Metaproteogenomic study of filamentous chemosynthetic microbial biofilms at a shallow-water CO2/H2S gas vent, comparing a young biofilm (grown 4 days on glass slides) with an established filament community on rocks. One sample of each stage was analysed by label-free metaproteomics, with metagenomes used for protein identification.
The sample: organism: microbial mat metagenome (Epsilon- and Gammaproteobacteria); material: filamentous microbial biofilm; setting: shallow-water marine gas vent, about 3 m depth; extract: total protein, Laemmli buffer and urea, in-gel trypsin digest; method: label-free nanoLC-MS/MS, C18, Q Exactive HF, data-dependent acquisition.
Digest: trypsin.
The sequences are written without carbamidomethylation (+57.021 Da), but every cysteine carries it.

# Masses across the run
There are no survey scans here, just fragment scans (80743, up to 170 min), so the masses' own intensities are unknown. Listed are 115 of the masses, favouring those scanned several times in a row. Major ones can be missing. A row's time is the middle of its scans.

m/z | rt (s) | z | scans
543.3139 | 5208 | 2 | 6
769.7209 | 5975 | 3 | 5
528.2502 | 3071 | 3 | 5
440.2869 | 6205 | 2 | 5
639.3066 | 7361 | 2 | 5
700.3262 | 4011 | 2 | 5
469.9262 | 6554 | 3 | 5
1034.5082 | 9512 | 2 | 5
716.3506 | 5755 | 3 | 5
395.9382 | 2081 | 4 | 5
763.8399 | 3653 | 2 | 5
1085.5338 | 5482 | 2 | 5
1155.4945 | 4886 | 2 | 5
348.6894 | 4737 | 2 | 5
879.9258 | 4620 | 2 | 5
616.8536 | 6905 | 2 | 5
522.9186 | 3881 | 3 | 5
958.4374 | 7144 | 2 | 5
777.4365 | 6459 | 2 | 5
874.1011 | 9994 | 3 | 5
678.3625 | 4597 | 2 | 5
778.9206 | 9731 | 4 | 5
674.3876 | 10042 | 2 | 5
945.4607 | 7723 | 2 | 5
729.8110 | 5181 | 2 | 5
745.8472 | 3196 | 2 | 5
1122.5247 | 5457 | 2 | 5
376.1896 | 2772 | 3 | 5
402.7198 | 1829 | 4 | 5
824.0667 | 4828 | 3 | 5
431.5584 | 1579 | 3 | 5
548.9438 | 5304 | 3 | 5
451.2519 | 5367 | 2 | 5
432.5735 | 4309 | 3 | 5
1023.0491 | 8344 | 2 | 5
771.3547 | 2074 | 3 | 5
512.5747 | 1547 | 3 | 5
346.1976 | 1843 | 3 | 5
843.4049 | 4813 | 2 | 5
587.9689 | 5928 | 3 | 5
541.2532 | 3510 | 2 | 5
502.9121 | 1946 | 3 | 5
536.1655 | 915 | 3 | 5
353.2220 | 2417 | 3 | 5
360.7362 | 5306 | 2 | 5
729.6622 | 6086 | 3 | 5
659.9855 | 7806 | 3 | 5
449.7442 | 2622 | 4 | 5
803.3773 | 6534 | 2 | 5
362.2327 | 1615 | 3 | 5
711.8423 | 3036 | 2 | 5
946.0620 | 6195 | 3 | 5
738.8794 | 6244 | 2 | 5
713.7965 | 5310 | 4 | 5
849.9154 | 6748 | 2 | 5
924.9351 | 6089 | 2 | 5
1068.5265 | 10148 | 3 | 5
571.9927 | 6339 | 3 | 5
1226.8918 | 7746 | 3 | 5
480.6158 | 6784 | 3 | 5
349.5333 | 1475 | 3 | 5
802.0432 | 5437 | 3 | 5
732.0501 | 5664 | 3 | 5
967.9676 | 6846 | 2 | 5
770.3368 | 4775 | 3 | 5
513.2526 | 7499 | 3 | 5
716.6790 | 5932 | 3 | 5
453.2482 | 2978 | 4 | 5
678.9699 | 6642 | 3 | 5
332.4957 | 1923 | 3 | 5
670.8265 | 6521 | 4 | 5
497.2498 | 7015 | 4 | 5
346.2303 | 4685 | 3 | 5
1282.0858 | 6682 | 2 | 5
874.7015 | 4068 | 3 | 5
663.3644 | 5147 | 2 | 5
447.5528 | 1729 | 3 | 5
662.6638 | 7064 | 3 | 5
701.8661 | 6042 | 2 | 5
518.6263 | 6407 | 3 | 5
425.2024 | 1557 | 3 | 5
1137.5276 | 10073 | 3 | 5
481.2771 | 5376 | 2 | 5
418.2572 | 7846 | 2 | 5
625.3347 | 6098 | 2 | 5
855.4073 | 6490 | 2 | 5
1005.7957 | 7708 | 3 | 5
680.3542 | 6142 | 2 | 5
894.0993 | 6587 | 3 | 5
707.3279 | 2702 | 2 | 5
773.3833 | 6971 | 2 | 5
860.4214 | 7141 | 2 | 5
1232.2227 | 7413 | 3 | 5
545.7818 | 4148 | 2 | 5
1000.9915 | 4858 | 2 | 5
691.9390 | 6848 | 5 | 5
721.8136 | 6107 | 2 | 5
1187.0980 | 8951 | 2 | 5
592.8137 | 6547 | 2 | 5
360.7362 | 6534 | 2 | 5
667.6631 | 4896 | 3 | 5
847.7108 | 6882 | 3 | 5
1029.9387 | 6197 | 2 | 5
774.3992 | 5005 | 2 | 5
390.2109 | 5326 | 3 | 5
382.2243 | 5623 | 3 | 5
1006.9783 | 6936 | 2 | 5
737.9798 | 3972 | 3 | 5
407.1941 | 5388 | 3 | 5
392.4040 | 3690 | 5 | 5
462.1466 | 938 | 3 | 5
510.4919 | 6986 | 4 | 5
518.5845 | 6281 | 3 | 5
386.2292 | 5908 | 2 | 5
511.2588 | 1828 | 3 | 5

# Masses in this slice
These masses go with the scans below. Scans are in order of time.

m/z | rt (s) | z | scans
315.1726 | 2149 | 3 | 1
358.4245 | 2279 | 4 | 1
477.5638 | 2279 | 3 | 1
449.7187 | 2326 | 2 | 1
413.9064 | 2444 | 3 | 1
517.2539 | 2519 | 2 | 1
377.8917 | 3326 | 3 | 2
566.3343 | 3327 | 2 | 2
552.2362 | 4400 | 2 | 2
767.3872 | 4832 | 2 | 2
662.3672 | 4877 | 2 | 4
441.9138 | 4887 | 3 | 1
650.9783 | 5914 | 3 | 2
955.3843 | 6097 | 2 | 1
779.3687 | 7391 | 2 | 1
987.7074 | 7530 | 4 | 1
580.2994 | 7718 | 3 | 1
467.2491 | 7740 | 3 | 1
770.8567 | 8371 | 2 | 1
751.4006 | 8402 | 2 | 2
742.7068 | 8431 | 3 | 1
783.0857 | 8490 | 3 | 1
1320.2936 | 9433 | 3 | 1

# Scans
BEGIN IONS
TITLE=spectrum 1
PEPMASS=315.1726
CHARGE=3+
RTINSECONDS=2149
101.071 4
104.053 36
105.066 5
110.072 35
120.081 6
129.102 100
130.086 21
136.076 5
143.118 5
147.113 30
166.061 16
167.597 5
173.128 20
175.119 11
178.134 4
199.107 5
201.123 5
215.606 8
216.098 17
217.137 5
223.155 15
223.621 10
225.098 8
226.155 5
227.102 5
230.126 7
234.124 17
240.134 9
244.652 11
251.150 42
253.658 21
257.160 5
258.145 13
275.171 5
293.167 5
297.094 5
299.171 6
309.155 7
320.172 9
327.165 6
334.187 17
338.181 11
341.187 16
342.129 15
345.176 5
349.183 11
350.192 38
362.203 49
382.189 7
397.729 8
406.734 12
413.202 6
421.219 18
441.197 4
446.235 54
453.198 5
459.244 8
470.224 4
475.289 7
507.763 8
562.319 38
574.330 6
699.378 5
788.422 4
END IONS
Interpreted peaks:
ion	m/z
y1 +K	147.113
y2 +Q	275.171
y3 +S	362.203
y4 +I	475.289
y5 +S	562.319
y6 +H	699.378
y6^2	350.192
y7^2 +L	406.734
b3 +MLH	382.189
y1-18	129.102
y1-17	130.086
y2-18	257.160
y2-17	258.145
y3-17	345.176
y6-18^2	341.187
y7-18^2	397.729
a2	217.137
internal LHS-18	320.172
internal LHS	338.181
imm. Q	101.071
imm. M	104.053
imm. H	110.072
Potential peptides: {"MLHSISQK": "99%"}

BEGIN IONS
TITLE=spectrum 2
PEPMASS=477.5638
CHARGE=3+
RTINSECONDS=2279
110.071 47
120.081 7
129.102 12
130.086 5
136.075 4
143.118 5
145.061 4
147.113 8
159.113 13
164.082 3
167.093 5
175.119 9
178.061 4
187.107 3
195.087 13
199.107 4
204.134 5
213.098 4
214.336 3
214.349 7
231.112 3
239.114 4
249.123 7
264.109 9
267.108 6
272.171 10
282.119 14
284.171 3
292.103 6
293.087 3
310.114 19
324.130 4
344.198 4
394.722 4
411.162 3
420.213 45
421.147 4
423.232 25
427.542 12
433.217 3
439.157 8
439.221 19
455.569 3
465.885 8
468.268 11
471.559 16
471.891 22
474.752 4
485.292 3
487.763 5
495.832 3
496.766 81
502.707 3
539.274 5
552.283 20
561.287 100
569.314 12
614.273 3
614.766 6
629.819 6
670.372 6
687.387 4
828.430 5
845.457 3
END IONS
Interpreted peaks:
ion	m/z
y1 +R	175.119
y2 +P	272.171
y4 +GR	485.292
y6 +TT	687.387
y6^2	344.198
y7^2 +T	394.722
y8 +G	845.457
y8^2	423.232
y9^2 +F	496.766
y10^2 +E	561.287
y11^2 +H	629.819
y11^3	420.213
y12^3 +G	439.221
b3 +N[+0.9840]GH	310.114
b4 +E	439.157
y4-17	468.268
y5-17	569.314
y8-17	828.430
y9-18^2	487.763
y10-18^2	552.283
b3-18	292.103
b3-17	293.087
b4-18	421.147
a2	145.061
a3	282.119
a4	411.162
precursor-18^3	471.559
precursor-17^3	471.891
internal GH-28	167.093
internal GH	195.087
internal HE-28	239.114
internal HE	267.108
internal GHE	324.130
imm. H	110.071
imm. F	120.081
Potential peptides: {"N[+0.9840]GHEFGTTTGRPR": "98%"}

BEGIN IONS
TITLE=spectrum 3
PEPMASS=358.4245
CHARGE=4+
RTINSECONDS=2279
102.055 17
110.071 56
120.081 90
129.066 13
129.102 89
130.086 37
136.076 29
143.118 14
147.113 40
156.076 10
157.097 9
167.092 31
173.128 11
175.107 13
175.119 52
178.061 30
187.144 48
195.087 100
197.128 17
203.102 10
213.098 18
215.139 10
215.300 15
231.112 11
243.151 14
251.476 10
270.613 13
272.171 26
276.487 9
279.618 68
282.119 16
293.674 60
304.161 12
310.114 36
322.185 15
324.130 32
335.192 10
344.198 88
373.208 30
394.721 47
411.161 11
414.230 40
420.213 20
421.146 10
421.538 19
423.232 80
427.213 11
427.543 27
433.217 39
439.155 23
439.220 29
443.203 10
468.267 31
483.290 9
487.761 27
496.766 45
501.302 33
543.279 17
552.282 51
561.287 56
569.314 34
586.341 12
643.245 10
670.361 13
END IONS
The same neutral mass as scan 2, at another charge and at about the same time. The peaks in common include that scan's y2, y6^2, y7^2, y8^2, y9^2, y10^2, y11^3 and y12^3.
Interpreted peaks:
ion	m/z
y1 +R	175.119
y2 +P	272.171
y4^2 +GR	243.151
y5 +T	586.341
y5^2	293.674
y6^2 +T	344.198
y7^2 +T	394.721
y8^2 +G	423.232
y9^2 +F	496.766
y10^2 +E	561.287
y11^3 +H	420.213
y12^3 +G	439.220
b3 +N[+0.9840]GH	310.114
b4 +E	439.155
b6 +FG	643.245
y4-17	468.267
y5-17	569.314
y6-17	670.361
y6-18^2	335.192
y8-18^2	414.230
y9-18^2	487.761
y10-18^2	552.282
b4-18	421.146
a3	282.119
a4	411.161
internal GH-28	167.092
internal TT-28	175.107
internal GH	195.087
internal TT	203.102
internal GHE	324.130
imm. E	102.055
imm. H	110.071
imm. F	120.081
Potential peptides: {"N[+0.9840]GHEFGTTTGRPR": "95%"}

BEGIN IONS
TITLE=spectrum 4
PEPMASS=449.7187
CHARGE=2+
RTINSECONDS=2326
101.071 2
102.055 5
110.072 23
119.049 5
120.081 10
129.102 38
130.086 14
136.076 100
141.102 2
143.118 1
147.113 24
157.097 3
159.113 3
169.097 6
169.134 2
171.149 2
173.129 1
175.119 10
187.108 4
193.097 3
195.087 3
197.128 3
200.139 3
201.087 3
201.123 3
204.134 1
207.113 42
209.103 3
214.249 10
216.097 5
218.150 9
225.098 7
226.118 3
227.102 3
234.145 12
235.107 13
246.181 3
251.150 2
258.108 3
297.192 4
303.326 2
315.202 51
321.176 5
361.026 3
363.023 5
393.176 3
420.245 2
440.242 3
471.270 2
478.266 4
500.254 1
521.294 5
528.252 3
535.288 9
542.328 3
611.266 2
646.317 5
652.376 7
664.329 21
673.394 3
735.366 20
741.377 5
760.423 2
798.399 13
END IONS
Interpreted peaks:
ion	m/z
y1 +K	147.113
y2 +A	218.150
y3 +P	315.202
y4 +Y	478.266
y5 +G	535.288
y6 +E	664.329
y7 +A	735.366
b2 +YA	235.107
y1-18	129.102
y1-17	130.086
y2-18	200.139
y2-17	201.123
y3-18	297.192
y6-18	646.317
a2	207.113
internal PA-28	141.102
internal PA	169.097
internal AE	201.087
internal AEG	258.108
imm. E	102.055
imm. Y	136.076
Potential peptides: {"YAEGYPAK": "99%"}

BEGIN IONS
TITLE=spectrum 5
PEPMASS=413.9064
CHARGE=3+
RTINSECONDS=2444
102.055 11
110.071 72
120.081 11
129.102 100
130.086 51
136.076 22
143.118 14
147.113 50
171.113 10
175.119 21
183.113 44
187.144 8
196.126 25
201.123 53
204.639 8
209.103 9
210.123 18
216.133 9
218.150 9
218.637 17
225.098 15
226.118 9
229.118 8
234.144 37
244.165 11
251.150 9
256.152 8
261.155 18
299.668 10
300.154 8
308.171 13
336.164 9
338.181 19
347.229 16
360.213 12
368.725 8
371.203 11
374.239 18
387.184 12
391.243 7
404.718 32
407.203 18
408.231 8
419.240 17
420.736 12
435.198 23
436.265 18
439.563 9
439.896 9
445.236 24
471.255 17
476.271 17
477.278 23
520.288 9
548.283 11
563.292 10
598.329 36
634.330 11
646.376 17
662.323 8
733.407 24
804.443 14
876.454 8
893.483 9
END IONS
Interpreted peaks: nothing assigned
Potential peptides: no confident match

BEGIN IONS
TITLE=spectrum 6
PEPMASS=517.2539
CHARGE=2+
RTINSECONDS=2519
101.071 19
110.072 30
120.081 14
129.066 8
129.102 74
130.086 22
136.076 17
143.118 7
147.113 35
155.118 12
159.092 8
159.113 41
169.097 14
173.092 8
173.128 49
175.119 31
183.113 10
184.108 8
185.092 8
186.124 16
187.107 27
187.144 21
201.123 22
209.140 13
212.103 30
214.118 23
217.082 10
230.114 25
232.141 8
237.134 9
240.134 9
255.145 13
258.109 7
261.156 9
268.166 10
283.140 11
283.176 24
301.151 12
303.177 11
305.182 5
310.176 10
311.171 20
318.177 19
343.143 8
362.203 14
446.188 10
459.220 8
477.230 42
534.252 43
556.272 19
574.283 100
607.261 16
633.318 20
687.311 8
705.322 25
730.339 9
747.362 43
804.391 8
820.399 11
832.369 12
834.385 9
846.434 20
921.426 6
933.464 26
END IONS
Interpreted peaks:
ion	m/z
y1 +K	147.113
y3 +TG	305.182
y4 +G	362.203
y5 +N[+0.9840]	477.230
y6 +P	574.283
y7 +M	705.322
y8 +V	804.391
b2 +GA	129.066
b3 +T	230.114
y1-18	129.102
y1-17	130.086
y2-18	186.124
y2-17	187.107
y5-18	459.220
y6-18	556.272
y7-18	687.311
b3-18	212.103
b4-18	311.171
a2	101.071
Potential peptides: {"GATVMPN[+0.9840]GTGK": "98%"}

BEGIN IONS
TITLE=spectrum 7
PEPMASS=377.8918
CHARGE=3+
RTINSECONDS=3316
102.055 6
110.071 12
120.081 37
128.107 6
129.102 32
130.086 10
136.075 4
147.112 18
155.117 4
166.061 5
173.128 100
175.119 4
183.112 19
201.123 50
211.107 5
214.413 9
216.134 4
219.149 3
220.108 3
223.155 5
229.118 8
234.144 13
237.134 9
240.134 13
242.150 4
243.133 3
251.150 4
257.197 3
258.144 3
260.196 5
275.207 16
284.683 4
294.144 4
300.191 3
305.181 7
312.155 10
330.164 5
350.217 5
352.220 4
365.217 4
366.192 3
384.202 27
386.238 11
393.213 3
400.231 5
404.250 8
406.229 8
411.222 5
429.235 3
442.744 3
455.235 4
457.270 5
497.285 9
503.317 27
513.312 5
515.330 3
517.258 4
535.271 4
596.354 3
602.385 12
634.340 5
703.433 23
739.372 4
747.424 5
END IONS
Interpreted peaks:
ion	m/z
y1 +K	147.112
y2 +K	275.207
y3 +E	404.250
y4 +V	503.317
y5 +V	602.385
y6 +T	703.433
y6^2	352.220
b2 +TV	201.123
b3 +E	330.164
b4 +V	429.235
y1-18	129.102
y1-17	130.086
y2-18	257.197
y3-18	386.238
y8-18^2	457.270
b2-18	183.112
b3-18	312.155
b4-18	411.222
a2	173.128
internal VE-18	211.107
internal VE	229.118
internal EK-18	240.134
internal EK	258.144
internal VTV	300.191
imm. E	102.055
Potential peptides: {"TVEVTVVEKK": "99%"}

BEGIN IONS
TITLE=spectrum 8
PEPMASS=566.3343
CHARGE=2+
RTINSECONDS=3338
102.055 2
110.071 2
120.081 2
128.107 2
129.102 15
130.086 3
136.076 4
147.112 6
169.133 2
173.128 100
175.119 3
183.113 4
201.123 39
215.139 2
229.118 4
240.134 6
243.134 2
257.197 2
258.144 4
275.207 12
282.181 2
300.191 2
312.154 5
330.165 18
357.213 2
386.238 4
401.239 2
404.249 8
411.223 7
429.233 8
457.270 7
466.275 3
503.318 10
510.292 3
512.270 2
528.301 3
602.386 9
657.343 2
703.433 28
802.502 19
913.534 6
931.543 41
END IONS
The same neutral mass as scan 7, in a different charge state and at about the same time. The peaks in common include scan 7's b3, b4, y1, y2, y3, y4, y5 and y6.
Interpreted peaks:
ion	m/z
y1 +K	147.112
y2 +K	275.207
y3 +E	404.249
y4 +V	503.318
y5 +V	602.386
y6 +T	703.433
y7 +V	802.502
y8 +E	931.543
y8^2	466.275
b2 +TV	201.123
b3 +E	330.165
b4 +V	429.233
y1-18	129.102
y1-17	130.086
y2-18	257.197
y3-18	386.238
y8-18	913.534
y8-18^2	457.270
b2-18	183.113
b3-18	312.154
b4-18	411.223
b5-18	512.270
a2	173.128
a4	401.239
internal VE	229.118
internal EK-18	240.134
internal EK	258.144
internal VTV-18	282.181
internal VTV	300.191
internal VEK	357.213
imm. E	102.055
Potential peptides: {"TVEVTVVEKK": "99%"}

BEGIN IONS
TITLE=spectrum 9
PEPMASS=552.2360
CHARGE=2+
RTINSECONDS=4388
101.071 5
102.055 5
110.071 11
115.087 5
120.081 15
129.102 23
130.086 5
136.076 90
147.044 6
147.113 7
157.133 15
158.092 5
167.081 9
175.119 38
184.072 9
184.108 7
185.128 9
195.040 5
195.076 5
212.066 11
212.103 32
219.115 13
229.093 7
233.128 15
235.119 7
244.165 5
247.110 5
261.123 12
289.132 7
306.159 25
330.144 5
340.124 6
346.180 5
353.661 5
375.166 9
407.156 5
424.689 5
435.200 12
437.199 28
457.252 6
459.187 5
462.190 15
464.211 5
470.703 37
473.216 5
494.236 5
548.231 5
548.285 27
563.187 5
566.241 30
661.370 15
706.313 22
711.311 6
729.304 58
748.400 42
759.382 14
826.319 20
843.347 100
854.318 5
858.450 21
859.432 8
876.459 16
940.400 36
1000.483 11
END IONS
Interpreted peaks:
ion	m/z
y1 +R	175.119
y2 +M	306.159
y3 +M	437.199
y4 +E	566.241
y5 +Y	729.304
y6 +N	843.347
y7 +P	940.400
y7^2	470.703
b2 +YP	261.123
b3 +N	375.166
y1-17	158.092
y2-17	289.132
y4-18	548.231
y6-17	826.319
y7-17^2	462.190
a2	233.128
internal PN-28	184.108
internal PN	212.103
internal NYE	407.156
imm. E	102.055
imm. Y	136.076
Potential peptides: {"YPNYEMMR": "99%"}

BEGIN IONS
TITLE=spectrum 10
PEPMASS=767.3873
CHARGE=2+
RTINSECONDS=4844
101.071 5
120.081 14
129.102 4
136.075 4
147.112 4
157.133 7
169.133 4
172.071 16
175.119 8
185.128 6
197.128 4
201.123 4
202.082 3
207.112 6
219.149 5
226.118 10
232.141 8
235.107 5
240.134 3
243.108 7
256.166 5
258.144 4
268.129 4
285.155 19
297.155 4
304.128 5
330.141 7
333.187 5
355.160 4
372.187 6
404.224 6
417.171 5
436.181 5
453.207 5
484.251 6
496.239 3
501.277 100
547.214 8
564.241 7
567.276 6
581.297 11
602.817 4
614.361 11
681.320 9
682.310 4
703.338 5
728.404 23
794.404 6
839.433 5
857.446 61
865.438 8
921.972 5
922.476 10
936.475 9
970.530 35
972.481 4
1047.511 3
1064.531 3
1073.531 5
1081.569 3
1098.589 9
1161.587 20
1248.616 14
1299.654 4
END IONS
Interpreted peaks:
ion	m/z
y1 +R	175.119
y2 +G	232.141
y3 +T	333.187
y4 +A	404.224
y5 +P	501.277
y6 +I	614.361
y7 +N	728.404
y8 +E	857.446
y9 +I	970.530
y10 +Q	1098.589
y12 +SN	1299.654
b2 +FS	235.107
b4 +SN	436.181
b5 +Q	564.241
y5-17	484.251
y8-18	839.433
y10-17	1081.569
b3-18	304.128
b5-17	547.214
a2	207.112
internal SN	202.082
internal NQ	243.108
internal SNQ	330.141
internal SSNQ	417.171
imm. Q	101.071
imm. F	120.081
Potential peptides: {"FSSNQIENIPATGR": "99%"}

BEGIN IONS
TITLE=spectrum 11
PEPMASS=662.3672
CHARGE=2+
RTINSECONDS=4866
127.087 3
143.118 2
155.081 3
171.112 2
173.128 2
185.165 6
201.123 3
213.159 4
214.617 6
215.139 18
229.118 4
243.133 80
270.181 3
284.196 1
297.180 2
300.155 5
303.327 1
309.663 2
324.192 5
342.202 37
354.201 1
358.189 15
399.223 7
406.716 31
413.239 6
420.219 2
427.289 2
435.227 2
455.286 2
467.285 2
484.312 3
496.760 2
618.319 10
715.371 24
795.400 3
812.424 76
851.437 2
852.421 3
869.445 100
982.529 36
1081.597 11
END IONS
Interpreted peaks:
ion	m/z
y4	420.219
y6 +PT	618.319
y6^2	309.663
y7 +P	715.371
y7^2	358.189
y8 +P	812.424
y8^2	406.716
y9 +G	869.445
y9^2	435.227
y10 +L	982.529
y11 +V	1081.597
b2 +IE	243.133
b3 +V	342.202
b4 +L	455.286
y8-17	795.400
y9-18	851.437
y9-17	852.421
b3-18	324.192
a2	215.139
a4	427.289
internal GP-28	127.087
internal LG-28	143.118
internal GP	155.081
internal LG	171.112
internal VL-28	185.165
internal EV-28	201.123
internal VL	213.159
internal EV	229.118
internal VLG	270.181
internal EVLG	399.223
Potential peptides: {"IEVLGPPPTSGTR": "99%"}

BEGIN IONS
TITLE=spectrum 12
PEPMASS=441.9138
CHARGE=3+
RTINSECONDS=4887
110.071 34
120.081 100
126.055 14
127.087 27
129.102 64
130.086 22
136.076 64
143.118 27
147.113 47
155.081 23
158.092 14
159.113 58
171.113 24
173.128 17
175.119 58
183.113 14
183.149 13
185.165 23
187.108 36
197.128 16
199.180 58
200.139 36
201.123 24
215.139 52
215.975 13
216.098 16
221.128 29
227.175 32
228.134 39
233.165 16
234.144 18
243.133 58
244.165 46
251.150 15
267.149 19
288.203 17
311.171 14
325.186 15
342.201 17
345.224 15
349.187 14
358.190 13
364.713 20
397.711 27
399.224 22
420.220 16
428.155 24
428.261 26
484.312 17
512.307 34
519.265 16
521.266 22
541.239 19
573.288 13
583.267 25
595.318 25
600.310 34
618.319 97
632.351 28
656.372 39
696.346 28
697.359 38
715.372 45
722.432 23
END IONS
Same neutral mass as scan 11, in a different charge state and at about the same time. Shared peaks include that scan's b2, b3, y4, y6, y7 and y7^2.
Interpreted peaks:
ion	m/z
y1 +R	175.119
y4 +SGT	420.220
y5 +T	521.266
y6 +P	618.319
y7 +P	715.372
y7^2	358.190
b2 +IE	243.133
b3 +V	342.201
b5 +LG	512.307
y1-17	158.092
y6-18	600.310
y7-18	697.359
y7-18^2	349.187
y8-18^2	397.711
a2	215.139
a5	484.312
internal EVLG	399.224
Potential peptides: {"IEVLGPPPTSGTR": "99%"}

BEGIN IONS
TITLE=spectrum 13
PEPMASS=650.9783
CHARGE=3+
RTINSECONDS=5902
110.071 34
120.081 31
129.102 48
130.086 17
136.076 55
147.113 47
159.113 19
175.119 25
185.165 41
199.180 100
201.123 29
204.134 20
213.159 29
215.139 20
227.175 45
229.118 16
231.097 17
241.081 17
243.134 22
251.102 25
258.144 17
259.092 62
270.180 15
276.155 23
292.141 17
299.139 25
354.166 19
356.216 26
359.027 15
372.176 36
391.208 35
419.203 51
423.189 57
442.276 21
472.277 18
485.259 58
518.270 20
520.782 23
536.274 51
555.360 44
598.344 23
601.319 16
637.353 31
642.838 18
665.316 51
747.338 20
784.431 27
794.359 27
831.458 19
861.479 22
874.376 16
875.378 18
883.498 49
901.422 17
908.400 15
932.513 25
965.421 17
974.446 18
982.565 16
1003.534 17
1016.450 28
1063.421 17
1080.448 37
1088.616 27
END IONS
Interpreted peaks: nothing assigned
Potential peptides: no confident match

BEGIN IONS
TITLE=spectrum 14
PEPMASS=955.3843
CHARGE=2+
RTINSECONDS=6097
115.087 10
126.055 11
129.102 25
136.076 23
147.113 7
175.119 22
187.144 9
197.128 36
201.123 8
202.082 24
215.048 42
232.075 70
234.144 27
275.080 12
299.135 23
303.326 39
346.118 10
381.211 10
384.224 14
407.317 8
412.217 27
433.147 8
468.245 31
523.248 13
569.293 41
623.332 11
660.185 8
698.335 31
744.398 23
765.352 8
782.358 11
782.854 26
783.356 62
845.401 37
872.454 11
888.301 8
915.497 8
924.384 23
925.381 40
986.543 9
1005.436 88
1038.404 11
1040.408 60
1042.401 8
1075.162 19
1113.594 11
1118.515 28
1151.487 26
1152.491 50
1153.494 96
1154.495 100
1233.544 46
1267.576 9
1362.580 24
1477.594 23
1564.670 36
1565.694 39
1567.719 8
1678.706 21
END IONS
Interpreted peaks:
ion	m/z
y1 +K	147.113
y2 +S	234.144
y3 +F	381.211
y4 +S	468.245
y5 +T	569.293
y6 +E	698.335
y7 +F	845.401
y8 +C	1005.436
y9 +I	1118.515
y10 +D	1233.544
y11 +E	1362.580
b2 +AC	232.075
y1-18	129.102
Potential peptides: {"ACAEDEDICFETSFSK as its M+1 isotope": "99%"}

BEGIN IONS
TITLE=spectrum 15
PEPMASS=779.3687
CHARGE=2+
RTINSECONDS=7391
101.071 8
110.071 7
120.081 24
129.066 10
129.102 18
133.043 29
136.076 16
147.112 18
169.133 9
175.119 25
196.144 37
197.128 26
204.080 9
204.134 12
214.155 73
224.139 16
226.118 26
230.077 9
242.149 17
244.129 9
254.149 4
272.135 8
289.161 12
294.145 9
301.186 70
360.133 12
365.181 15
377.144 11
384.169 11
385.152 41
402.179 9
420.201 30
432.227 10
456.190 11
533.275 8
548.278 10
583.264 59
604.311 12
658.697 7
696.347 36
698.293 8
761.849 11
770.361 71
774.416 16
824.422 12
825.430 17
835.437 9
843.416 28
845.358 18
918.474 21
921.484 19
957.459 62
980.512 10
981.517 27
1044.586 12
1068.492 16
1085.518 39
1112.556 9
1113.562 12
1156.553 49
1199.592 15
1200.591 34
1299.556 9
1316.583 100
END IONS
Interpreted peaks:
ion	m/z
y1 +R	175.119
y2 +N	289.161
y3 +M	420.201
y4 +Y	583.264
y5 +L	696.347
y6 +F	843.416
y7 +N	957.459
y8 +Q	1085.518
y9 +A	1156.553
y10 +C	1316.583
b2 +QI	242.149
b3 +C	402.179
y2-17	272.135
y8-17	1068.492
y10-17	1299.556
b2-18	224.139
b3-18	384.169
b3-17	385.152
b4-17	456.190
b6-17	698.293
b7-17	845.358
a1	101.071
a2	214.155
precursor-18^2	770.361
internal CAQ	360.133
imm. F	120.081
imm. C(cam)	133.043
imm. Y	136.076
Potential peptides: {"QICAQNFLYMNR": "99%"}

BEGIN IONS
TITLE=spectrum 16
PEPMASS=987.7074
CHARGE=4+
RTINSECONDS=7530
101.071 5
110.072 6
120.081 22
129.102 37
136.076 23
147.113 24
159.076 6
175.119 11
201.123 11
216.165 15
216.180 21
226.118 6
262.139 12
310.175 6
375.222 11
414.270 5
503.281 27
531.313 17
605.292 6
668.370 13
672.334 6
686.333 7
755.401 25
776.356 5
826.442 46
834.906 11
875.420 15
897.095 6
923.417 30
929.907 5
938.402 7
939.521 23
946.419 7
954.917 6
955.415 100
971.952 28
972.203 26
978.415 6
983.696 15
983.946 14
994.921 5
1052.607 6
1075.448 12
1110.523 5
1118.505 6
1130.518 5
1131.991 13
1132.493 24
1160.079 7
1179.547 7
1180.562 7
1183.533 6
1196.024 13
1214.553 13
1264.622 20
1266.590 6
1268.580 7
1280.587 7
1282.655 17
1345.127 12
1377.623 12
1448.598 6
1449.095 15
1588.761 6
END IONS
Interpreted peaks:
ion	m/z
y1 +K	147.113
b5	605.292
b7 +GN	776.356
b8 +V	875.420
b18^2	1075.448
b19^2 +I	1131.991
b20^2 +Q	1196.024
y1-18	129.102
imm. Q	101.071
imm. H	110.072
imm. F	120.081
imm. Y	136.076
b19^2 iso1	1132.493
Potential peptides: {"KAEFEGNVSFDECSKEEYIQQ[+0.9840]MDDLLASHGVLEK as its M+1 isotope": "30%", "KAEFEGNVSFDECSKEEYIQQMDDLLASHGVLEK as its M+2 isotope": "25%"}
Deamidation and a 13C precursor both add about 1 Da.

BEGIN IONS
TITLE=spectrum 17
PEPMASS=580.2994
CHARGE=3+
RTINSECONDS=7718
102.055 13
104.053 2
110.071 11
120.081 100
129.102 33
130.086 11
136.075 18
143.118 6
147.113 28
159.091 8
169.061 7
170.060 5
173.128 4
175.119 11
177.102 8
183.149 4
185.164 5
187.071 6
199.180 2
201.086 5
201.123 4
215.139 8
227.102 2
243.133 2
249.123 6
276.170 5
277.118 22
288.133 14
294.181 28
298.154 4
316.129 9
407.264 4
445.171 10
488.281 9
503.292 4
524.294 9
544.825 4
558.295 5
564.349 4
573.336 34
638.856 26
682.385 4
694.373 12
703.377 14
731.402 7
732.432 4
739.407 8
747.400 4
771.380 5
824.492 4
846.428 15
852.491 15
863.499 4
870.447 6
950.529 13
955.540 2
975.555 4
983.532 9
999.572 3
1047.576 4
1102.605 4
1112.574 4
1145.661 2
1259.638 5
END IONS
Interpreted peaks:
ion	m/z
y1 +K	147.113
y2 +F	294.181
y3 +I	407.264
y6 +PEV	732.432
y8 +SR	975.555
y8^2	488.281
y9^2 +I	544.825
y10 +G	1145.661
y10^2	573.336
y11^2 +M	638.856
y12^2 +E	703.377
b2 +EG	187.071
y1-18	129.102
y1-17	130.086
y2-18	276.170
y12-18^2	694.373
b2-18	169.061
b3-18	316.129
b4-18	445.171
a1	102.055
internal IS-28	173.128
internal IS	201.123
internal PE	227.102
internal FE-28	249.123
internal FE	277.118
imm. M	104.053
imm. F	120.081
Potential peptides: {"EGFEMGISRPEVIFK": "99%"}

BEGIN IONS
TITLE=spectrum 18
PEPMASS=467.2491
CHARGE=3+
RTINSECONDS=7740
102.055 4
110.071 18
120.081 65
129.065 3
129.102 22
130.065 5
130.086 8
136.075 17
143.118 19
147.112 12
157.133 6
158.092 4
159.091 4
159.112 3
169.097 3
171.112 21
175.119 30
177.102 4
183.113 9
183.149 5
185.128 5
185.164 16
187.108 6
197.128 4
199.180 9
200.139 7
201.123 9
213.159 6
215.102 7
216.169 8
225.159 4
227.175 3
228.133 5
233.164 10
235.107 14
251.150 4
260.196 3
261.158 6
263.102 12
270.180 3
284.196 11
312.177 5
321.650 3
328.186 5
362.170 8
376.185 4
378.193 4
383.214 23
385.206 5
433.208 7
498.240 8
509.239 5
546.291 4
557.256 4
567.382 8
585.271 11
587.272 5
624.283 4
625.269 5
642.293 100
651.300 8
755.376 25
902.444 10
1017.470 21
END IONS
Interpreted peaks:
ion	m/z
y1 +R	175.119
y2 +H	312.177
y3 +A	383.214
y4 +D	498.240
y5 +S	585.271
y6 +G	642.293
y6^2	321.650
y7 +I	755.376
y7^2	378.193
y8 +F	902.444
y9 +D	1017.470
y9^2	509.239
b2 +LG	171.112
b3 +L	284.196
y1-17	158.092
y6-18	624.283
y6-17	625.269
a2	143.118
internal LV-28	185.164
internal VD-28	187.108
internal LV	213.159
internal VD	215.102
internal FI-28	233.164
internal DF-28	235.107
internal FI	261.158
internal DF	263.102
internal GLV	270.180
internal LVD	328.186
internal VDF	362.170
internal DFI	376.185
internal GLVD	385.206
internal DFIG	433.208
imm. H	110.071
imm. F	120.081
Potential peptides: {"LGLVDFIGSDAHR": "99%"}

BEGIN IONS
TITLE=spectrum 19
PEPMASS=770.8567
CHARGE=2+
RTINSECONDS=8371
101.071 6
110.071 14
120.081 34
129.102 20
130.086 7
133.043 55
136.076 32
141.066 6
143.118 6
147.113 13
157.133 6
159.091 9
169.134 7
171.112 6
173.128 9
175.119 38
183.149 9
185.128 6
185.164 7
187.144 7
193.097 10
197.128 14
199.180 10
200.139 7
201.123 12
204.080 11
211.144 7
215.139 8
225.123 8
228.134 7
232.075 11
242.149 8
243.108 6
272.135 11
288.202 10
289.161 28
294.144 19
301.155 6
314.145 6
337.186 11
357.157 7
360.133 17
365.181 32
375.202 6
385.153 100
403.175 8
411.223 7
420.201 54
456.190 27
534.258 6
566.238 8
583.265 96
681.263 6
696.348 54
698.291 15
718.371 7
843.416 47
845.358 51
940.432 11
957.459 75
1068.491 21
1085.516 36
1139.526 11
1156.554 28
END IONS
Relative to scan 15, this peptide measures about 17.02 Da lighter. Recurring here: scan 15's y2, y3, y4, y5, y6, y7, y8 and y9. Shifted by that mass: scan 15's b2 to 225.123, b3 to 385.153.
Interpreted peaks:
ion	m/z
y1 +R	175.119
y2 +N	289.161
y3 +M	420.201
y4 +Y	583.265
y5 +L	696.348
y6 +F	843.416
y7 +N	957.459
y8 +Q	1085.516
y9 +A	1156.554
b2 +[-17.0265]-QI	225.123
b3 +C	385.153
b4 +A	456.190
b6 +QN	698.291
b7 +F	845.358
y2-17	272.135
y3-17	403.175
y8-17	1068.491
y9-17	1139.526
b5-18	566.238
b6-17	681.263
b8-18	940.432
a2	197.128
a3	357.157
internal CA-28	204.080
internal CA	232.075
internal QN	243.108
internal AQN	314.145
internal CAQ	360.133
internal NFL	375.202
imm. Q	101.071
imm. F	120.081
imm. C(cam)	133.043
imm. Y	136.076
Potential peptides: {"[-17.0265]-QICAQNFLYMNR": "99%"}

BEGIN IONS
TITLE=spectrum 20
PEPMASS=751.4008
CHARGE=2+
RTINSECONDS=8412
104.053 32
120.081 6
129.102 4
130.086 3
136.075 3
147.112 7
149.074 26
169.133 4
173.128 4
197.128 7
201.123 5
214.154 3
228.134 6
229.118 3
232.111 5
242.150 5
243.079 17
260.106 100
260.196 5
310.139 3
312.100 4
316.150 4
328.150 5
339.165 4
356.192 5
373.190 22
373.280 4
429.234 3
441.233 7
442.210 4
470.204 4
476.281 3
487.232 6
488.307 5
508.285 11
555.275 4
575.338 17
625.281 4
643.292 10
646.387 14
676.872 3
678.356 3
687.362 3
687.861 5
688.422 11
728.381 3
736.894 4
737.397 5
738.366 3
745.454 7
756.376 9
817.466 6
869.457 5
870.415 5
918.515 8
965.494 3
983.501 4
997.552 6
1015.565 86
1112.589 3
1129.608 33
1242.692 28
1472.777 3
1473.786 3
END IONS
Interpreted peaks:
ion	m/z
y1 +K	147.112
y2 +I	260.196
y3 +L	373.280
y4 +D	488.307
y5 +S	575.338
y6 +I	688.422
y7 +E	817.466
y8 +T	918.515
y9 +P	1015.565
y9^2	508.285
y10 +N	1129.608
y11 +L	1242.692
b2 +MQ	260.106
b3 +L	373.190
b4 +N	487.232
y1-18	129.102
y1-17	130.086
y9-18	997.552
y10-17	1112.589
y12-18^2	676.872
b2-17	243.079
b4-17	470.204
a2	232.111
internal IS-28	173.128
internal IS	201.123
internal QL-28	214.154
internal LN	228.134
internal DL	229.118
internal QL	242.150
internal PTE-18	310.139
internal ISD	316.150
internal PTE	328.150
internal QLN	356.192
internal ISDL	429.234
internal PTEI	441.233
internal PTEISD	643.292
imm. M	104.053
Potential peptides: {"MQLNPTEISDLIK": "99%"}

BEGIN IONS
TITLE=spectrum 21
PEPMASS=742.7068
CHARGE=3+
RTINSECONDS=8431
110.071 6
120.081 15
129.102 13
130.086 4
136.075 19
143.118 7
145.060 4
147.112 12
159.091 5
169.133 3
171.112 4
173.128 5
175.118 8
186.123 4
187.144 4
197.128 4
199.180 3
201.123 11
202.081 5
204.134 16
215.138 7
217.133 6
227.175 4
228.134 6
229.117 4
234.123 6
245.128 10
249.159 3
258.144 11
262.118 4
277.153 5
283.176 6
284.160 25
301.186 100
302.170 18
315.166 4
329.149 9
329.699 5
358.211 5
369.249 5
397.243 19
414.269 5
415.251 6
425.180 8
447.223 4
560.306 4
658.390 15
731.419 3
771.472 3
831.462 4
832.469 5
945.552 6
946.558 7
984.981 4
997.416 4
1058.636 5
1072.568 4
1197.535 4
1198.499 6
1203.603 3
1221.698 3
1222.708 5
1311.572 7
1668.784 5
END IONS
Interpreted peaks:
ion	m/z
y1 +K	147.112
y2 +G	204.134
y3 +P	301.186
y4 +I	414.269
y6 +PF	658.390
y6^2	329.699
y7 +I	771.472
y10 +GED	1072.568
y11 +M	1203.603
y17^2	984.981
b2 +SG	145.060
b3 +I	258.144
y1-18	129.102
y1-17	130.086
y2-18	186.123
y3-18	283.176
y3-17	284.160
y4-17	397.243
internal GI-28	143.118
internal GI	171.112
internal SL-28	173.128
internal SL	201.123
internal NS	202.081
internal PF-28	217.133
internal IN	228.134
internal DI	229.117
internal PF	245.128
internal INS	315.166
internal IPF	358.211
imm. H	110.071
imm. F	120.081
imm. W	159.091
Potential peptides: {"SGINSLQWHMGEDIPFIPGK": "99%"}

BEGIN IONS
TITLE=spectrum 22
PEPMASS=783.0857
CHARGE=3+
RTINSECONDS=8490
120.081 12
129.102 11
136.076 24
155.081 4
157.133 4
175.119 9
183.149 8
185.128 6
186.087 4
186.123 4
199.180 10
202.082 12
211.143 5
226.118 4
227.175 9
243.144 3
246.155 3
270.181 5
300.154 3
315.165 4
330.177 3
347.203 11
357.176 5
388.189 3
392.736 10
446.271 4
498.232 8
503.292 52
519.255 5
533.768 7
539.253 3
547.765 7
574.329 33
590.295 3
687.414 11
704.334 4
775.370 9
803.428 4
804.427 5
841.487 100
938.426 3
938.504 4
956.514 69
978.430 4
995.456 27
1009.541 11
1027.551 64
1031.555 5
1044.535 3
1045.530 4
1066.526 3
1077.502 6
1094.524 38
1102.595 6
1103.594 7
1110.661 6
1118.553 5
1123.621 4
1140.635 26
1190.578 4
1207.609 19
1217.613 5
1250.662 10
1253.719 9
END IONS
Interpreted peaks: nothing assigned
Potential peptides: unassigned

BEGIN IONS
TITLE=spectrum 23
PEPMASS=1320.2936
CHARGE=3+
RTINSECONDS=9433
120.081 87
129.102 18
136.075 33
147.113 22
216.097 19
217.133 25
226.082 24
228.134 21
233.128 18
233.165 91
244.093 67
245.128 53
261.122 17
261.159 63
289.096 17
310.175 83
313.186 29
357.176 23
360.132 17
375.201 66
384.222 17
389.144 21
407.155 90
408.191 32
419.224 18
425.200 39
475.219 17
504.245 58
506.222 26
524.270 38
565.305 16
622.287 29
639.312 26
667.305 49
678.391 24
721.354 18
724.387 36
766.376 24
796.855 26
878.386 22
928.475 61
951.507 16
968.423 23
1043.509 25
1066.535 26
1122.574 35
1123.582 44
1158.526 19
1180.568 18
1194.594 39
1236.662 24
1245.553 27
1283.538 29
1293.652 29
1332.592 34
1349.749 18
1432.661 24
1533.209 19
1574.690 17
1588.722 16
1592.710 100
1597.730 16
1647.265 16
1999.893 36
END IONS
Interpreted peaks:
ion	m/z
y1 +K	147.113
y2 +Y	310.175
y3 +D	425.200
y4 +V	524.270
y6 +SI	724.387
y8 +GF	928.475
y9 +D	1043.509
y10 +D	1158.526
y11 +S	1245.553
y12 +S	1332.592
y14 +PY	1592.710
y14^2	796.855
y15^2 +Y	878.386
y17 +PF	1999.893
b2 +FL	261.159
b3 +N	375.201
b4 +E	504.245
b5 +Y	667.305
b6 +V	766.376
y1-18	129.102
y14-18	1574.690
a2	233.165
a5	639.312
internal NT	216.097
internal PF-28	217.133
internal NE-18	226.082
internal LN	228.134
internal YP-28	233.128
internal NE	244.093
internal PF	245.128
internal YP	261.122
internal LNE	357.176
internal NEY-18	389.144
internal NEY	407.155
internal PFY	408.191
internal NEYV	506.222
imm. F	120.081
imm. Y	136.075
Potential peptides: {"FLNEYVQNCINTVHILPFYPYSSDDGFSIVDYK as its M+1 isotope": "30%", "FLNEYVQN[+0.9840]CINTVHILPFYPYSSDDGFSIVDYK": "30%", "FLNEYVQNCIN[+0.9840]TVHILPFYPYSSDDGFSIVDYK": "25%"}

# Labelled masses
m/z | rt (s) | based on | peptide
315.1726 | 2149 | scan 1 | MLHSISQK
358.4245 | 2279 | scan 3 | N[+0.9840]GHEFGTTTGRPR
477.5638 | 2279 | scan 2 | N[+0.9840]GHEFGTTTGRPR
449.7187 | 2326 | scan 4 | YAEGYPAK
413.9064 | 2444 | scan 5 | unassigned
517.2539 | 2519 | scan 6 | GATVMPN[+0.9840]GTGK
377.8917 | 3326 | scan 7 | TVEVTVVEKK
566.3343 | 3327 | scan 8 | TVEVTVVEKK
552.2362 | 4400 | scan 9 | YPNYEMMR
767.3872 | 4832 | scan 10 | FSSNQIENIPATGR
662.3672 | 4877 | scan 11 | IEVLGPPPTSGTR
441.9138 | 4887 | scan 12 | IEVLGPPPTSGTR
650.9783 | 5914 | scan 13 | unassigned
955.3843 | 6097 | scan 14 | ACAEDEDICFETSFSK as its M+1 isotope
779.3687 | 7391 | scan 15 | QICAQNFLYMNR
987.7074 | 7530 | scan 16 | KAEFEGNVSFDECSKEEYIQQ[+0.9840]MDDLLASHGVLEK as its M+1 isotope (only a guess)
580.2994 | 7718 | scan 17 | EGFEMGISRPEVIFK
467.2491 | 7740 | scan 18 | LGLVDFIGSDAHR
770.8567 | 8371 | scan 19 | [-17.0265]-QICAQNFLYMNR
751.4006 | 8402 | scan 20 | MQLNPTEISDLIK
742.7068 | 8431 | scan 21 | SGINSLQWHMGEDIPFIPGK
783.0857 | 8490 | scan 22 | unassigned
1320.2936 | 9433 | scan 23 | FLNEYVQNCINTVHILPFYPYSSDDGFSIVDYK as its M+1 isotope (modification uncertain)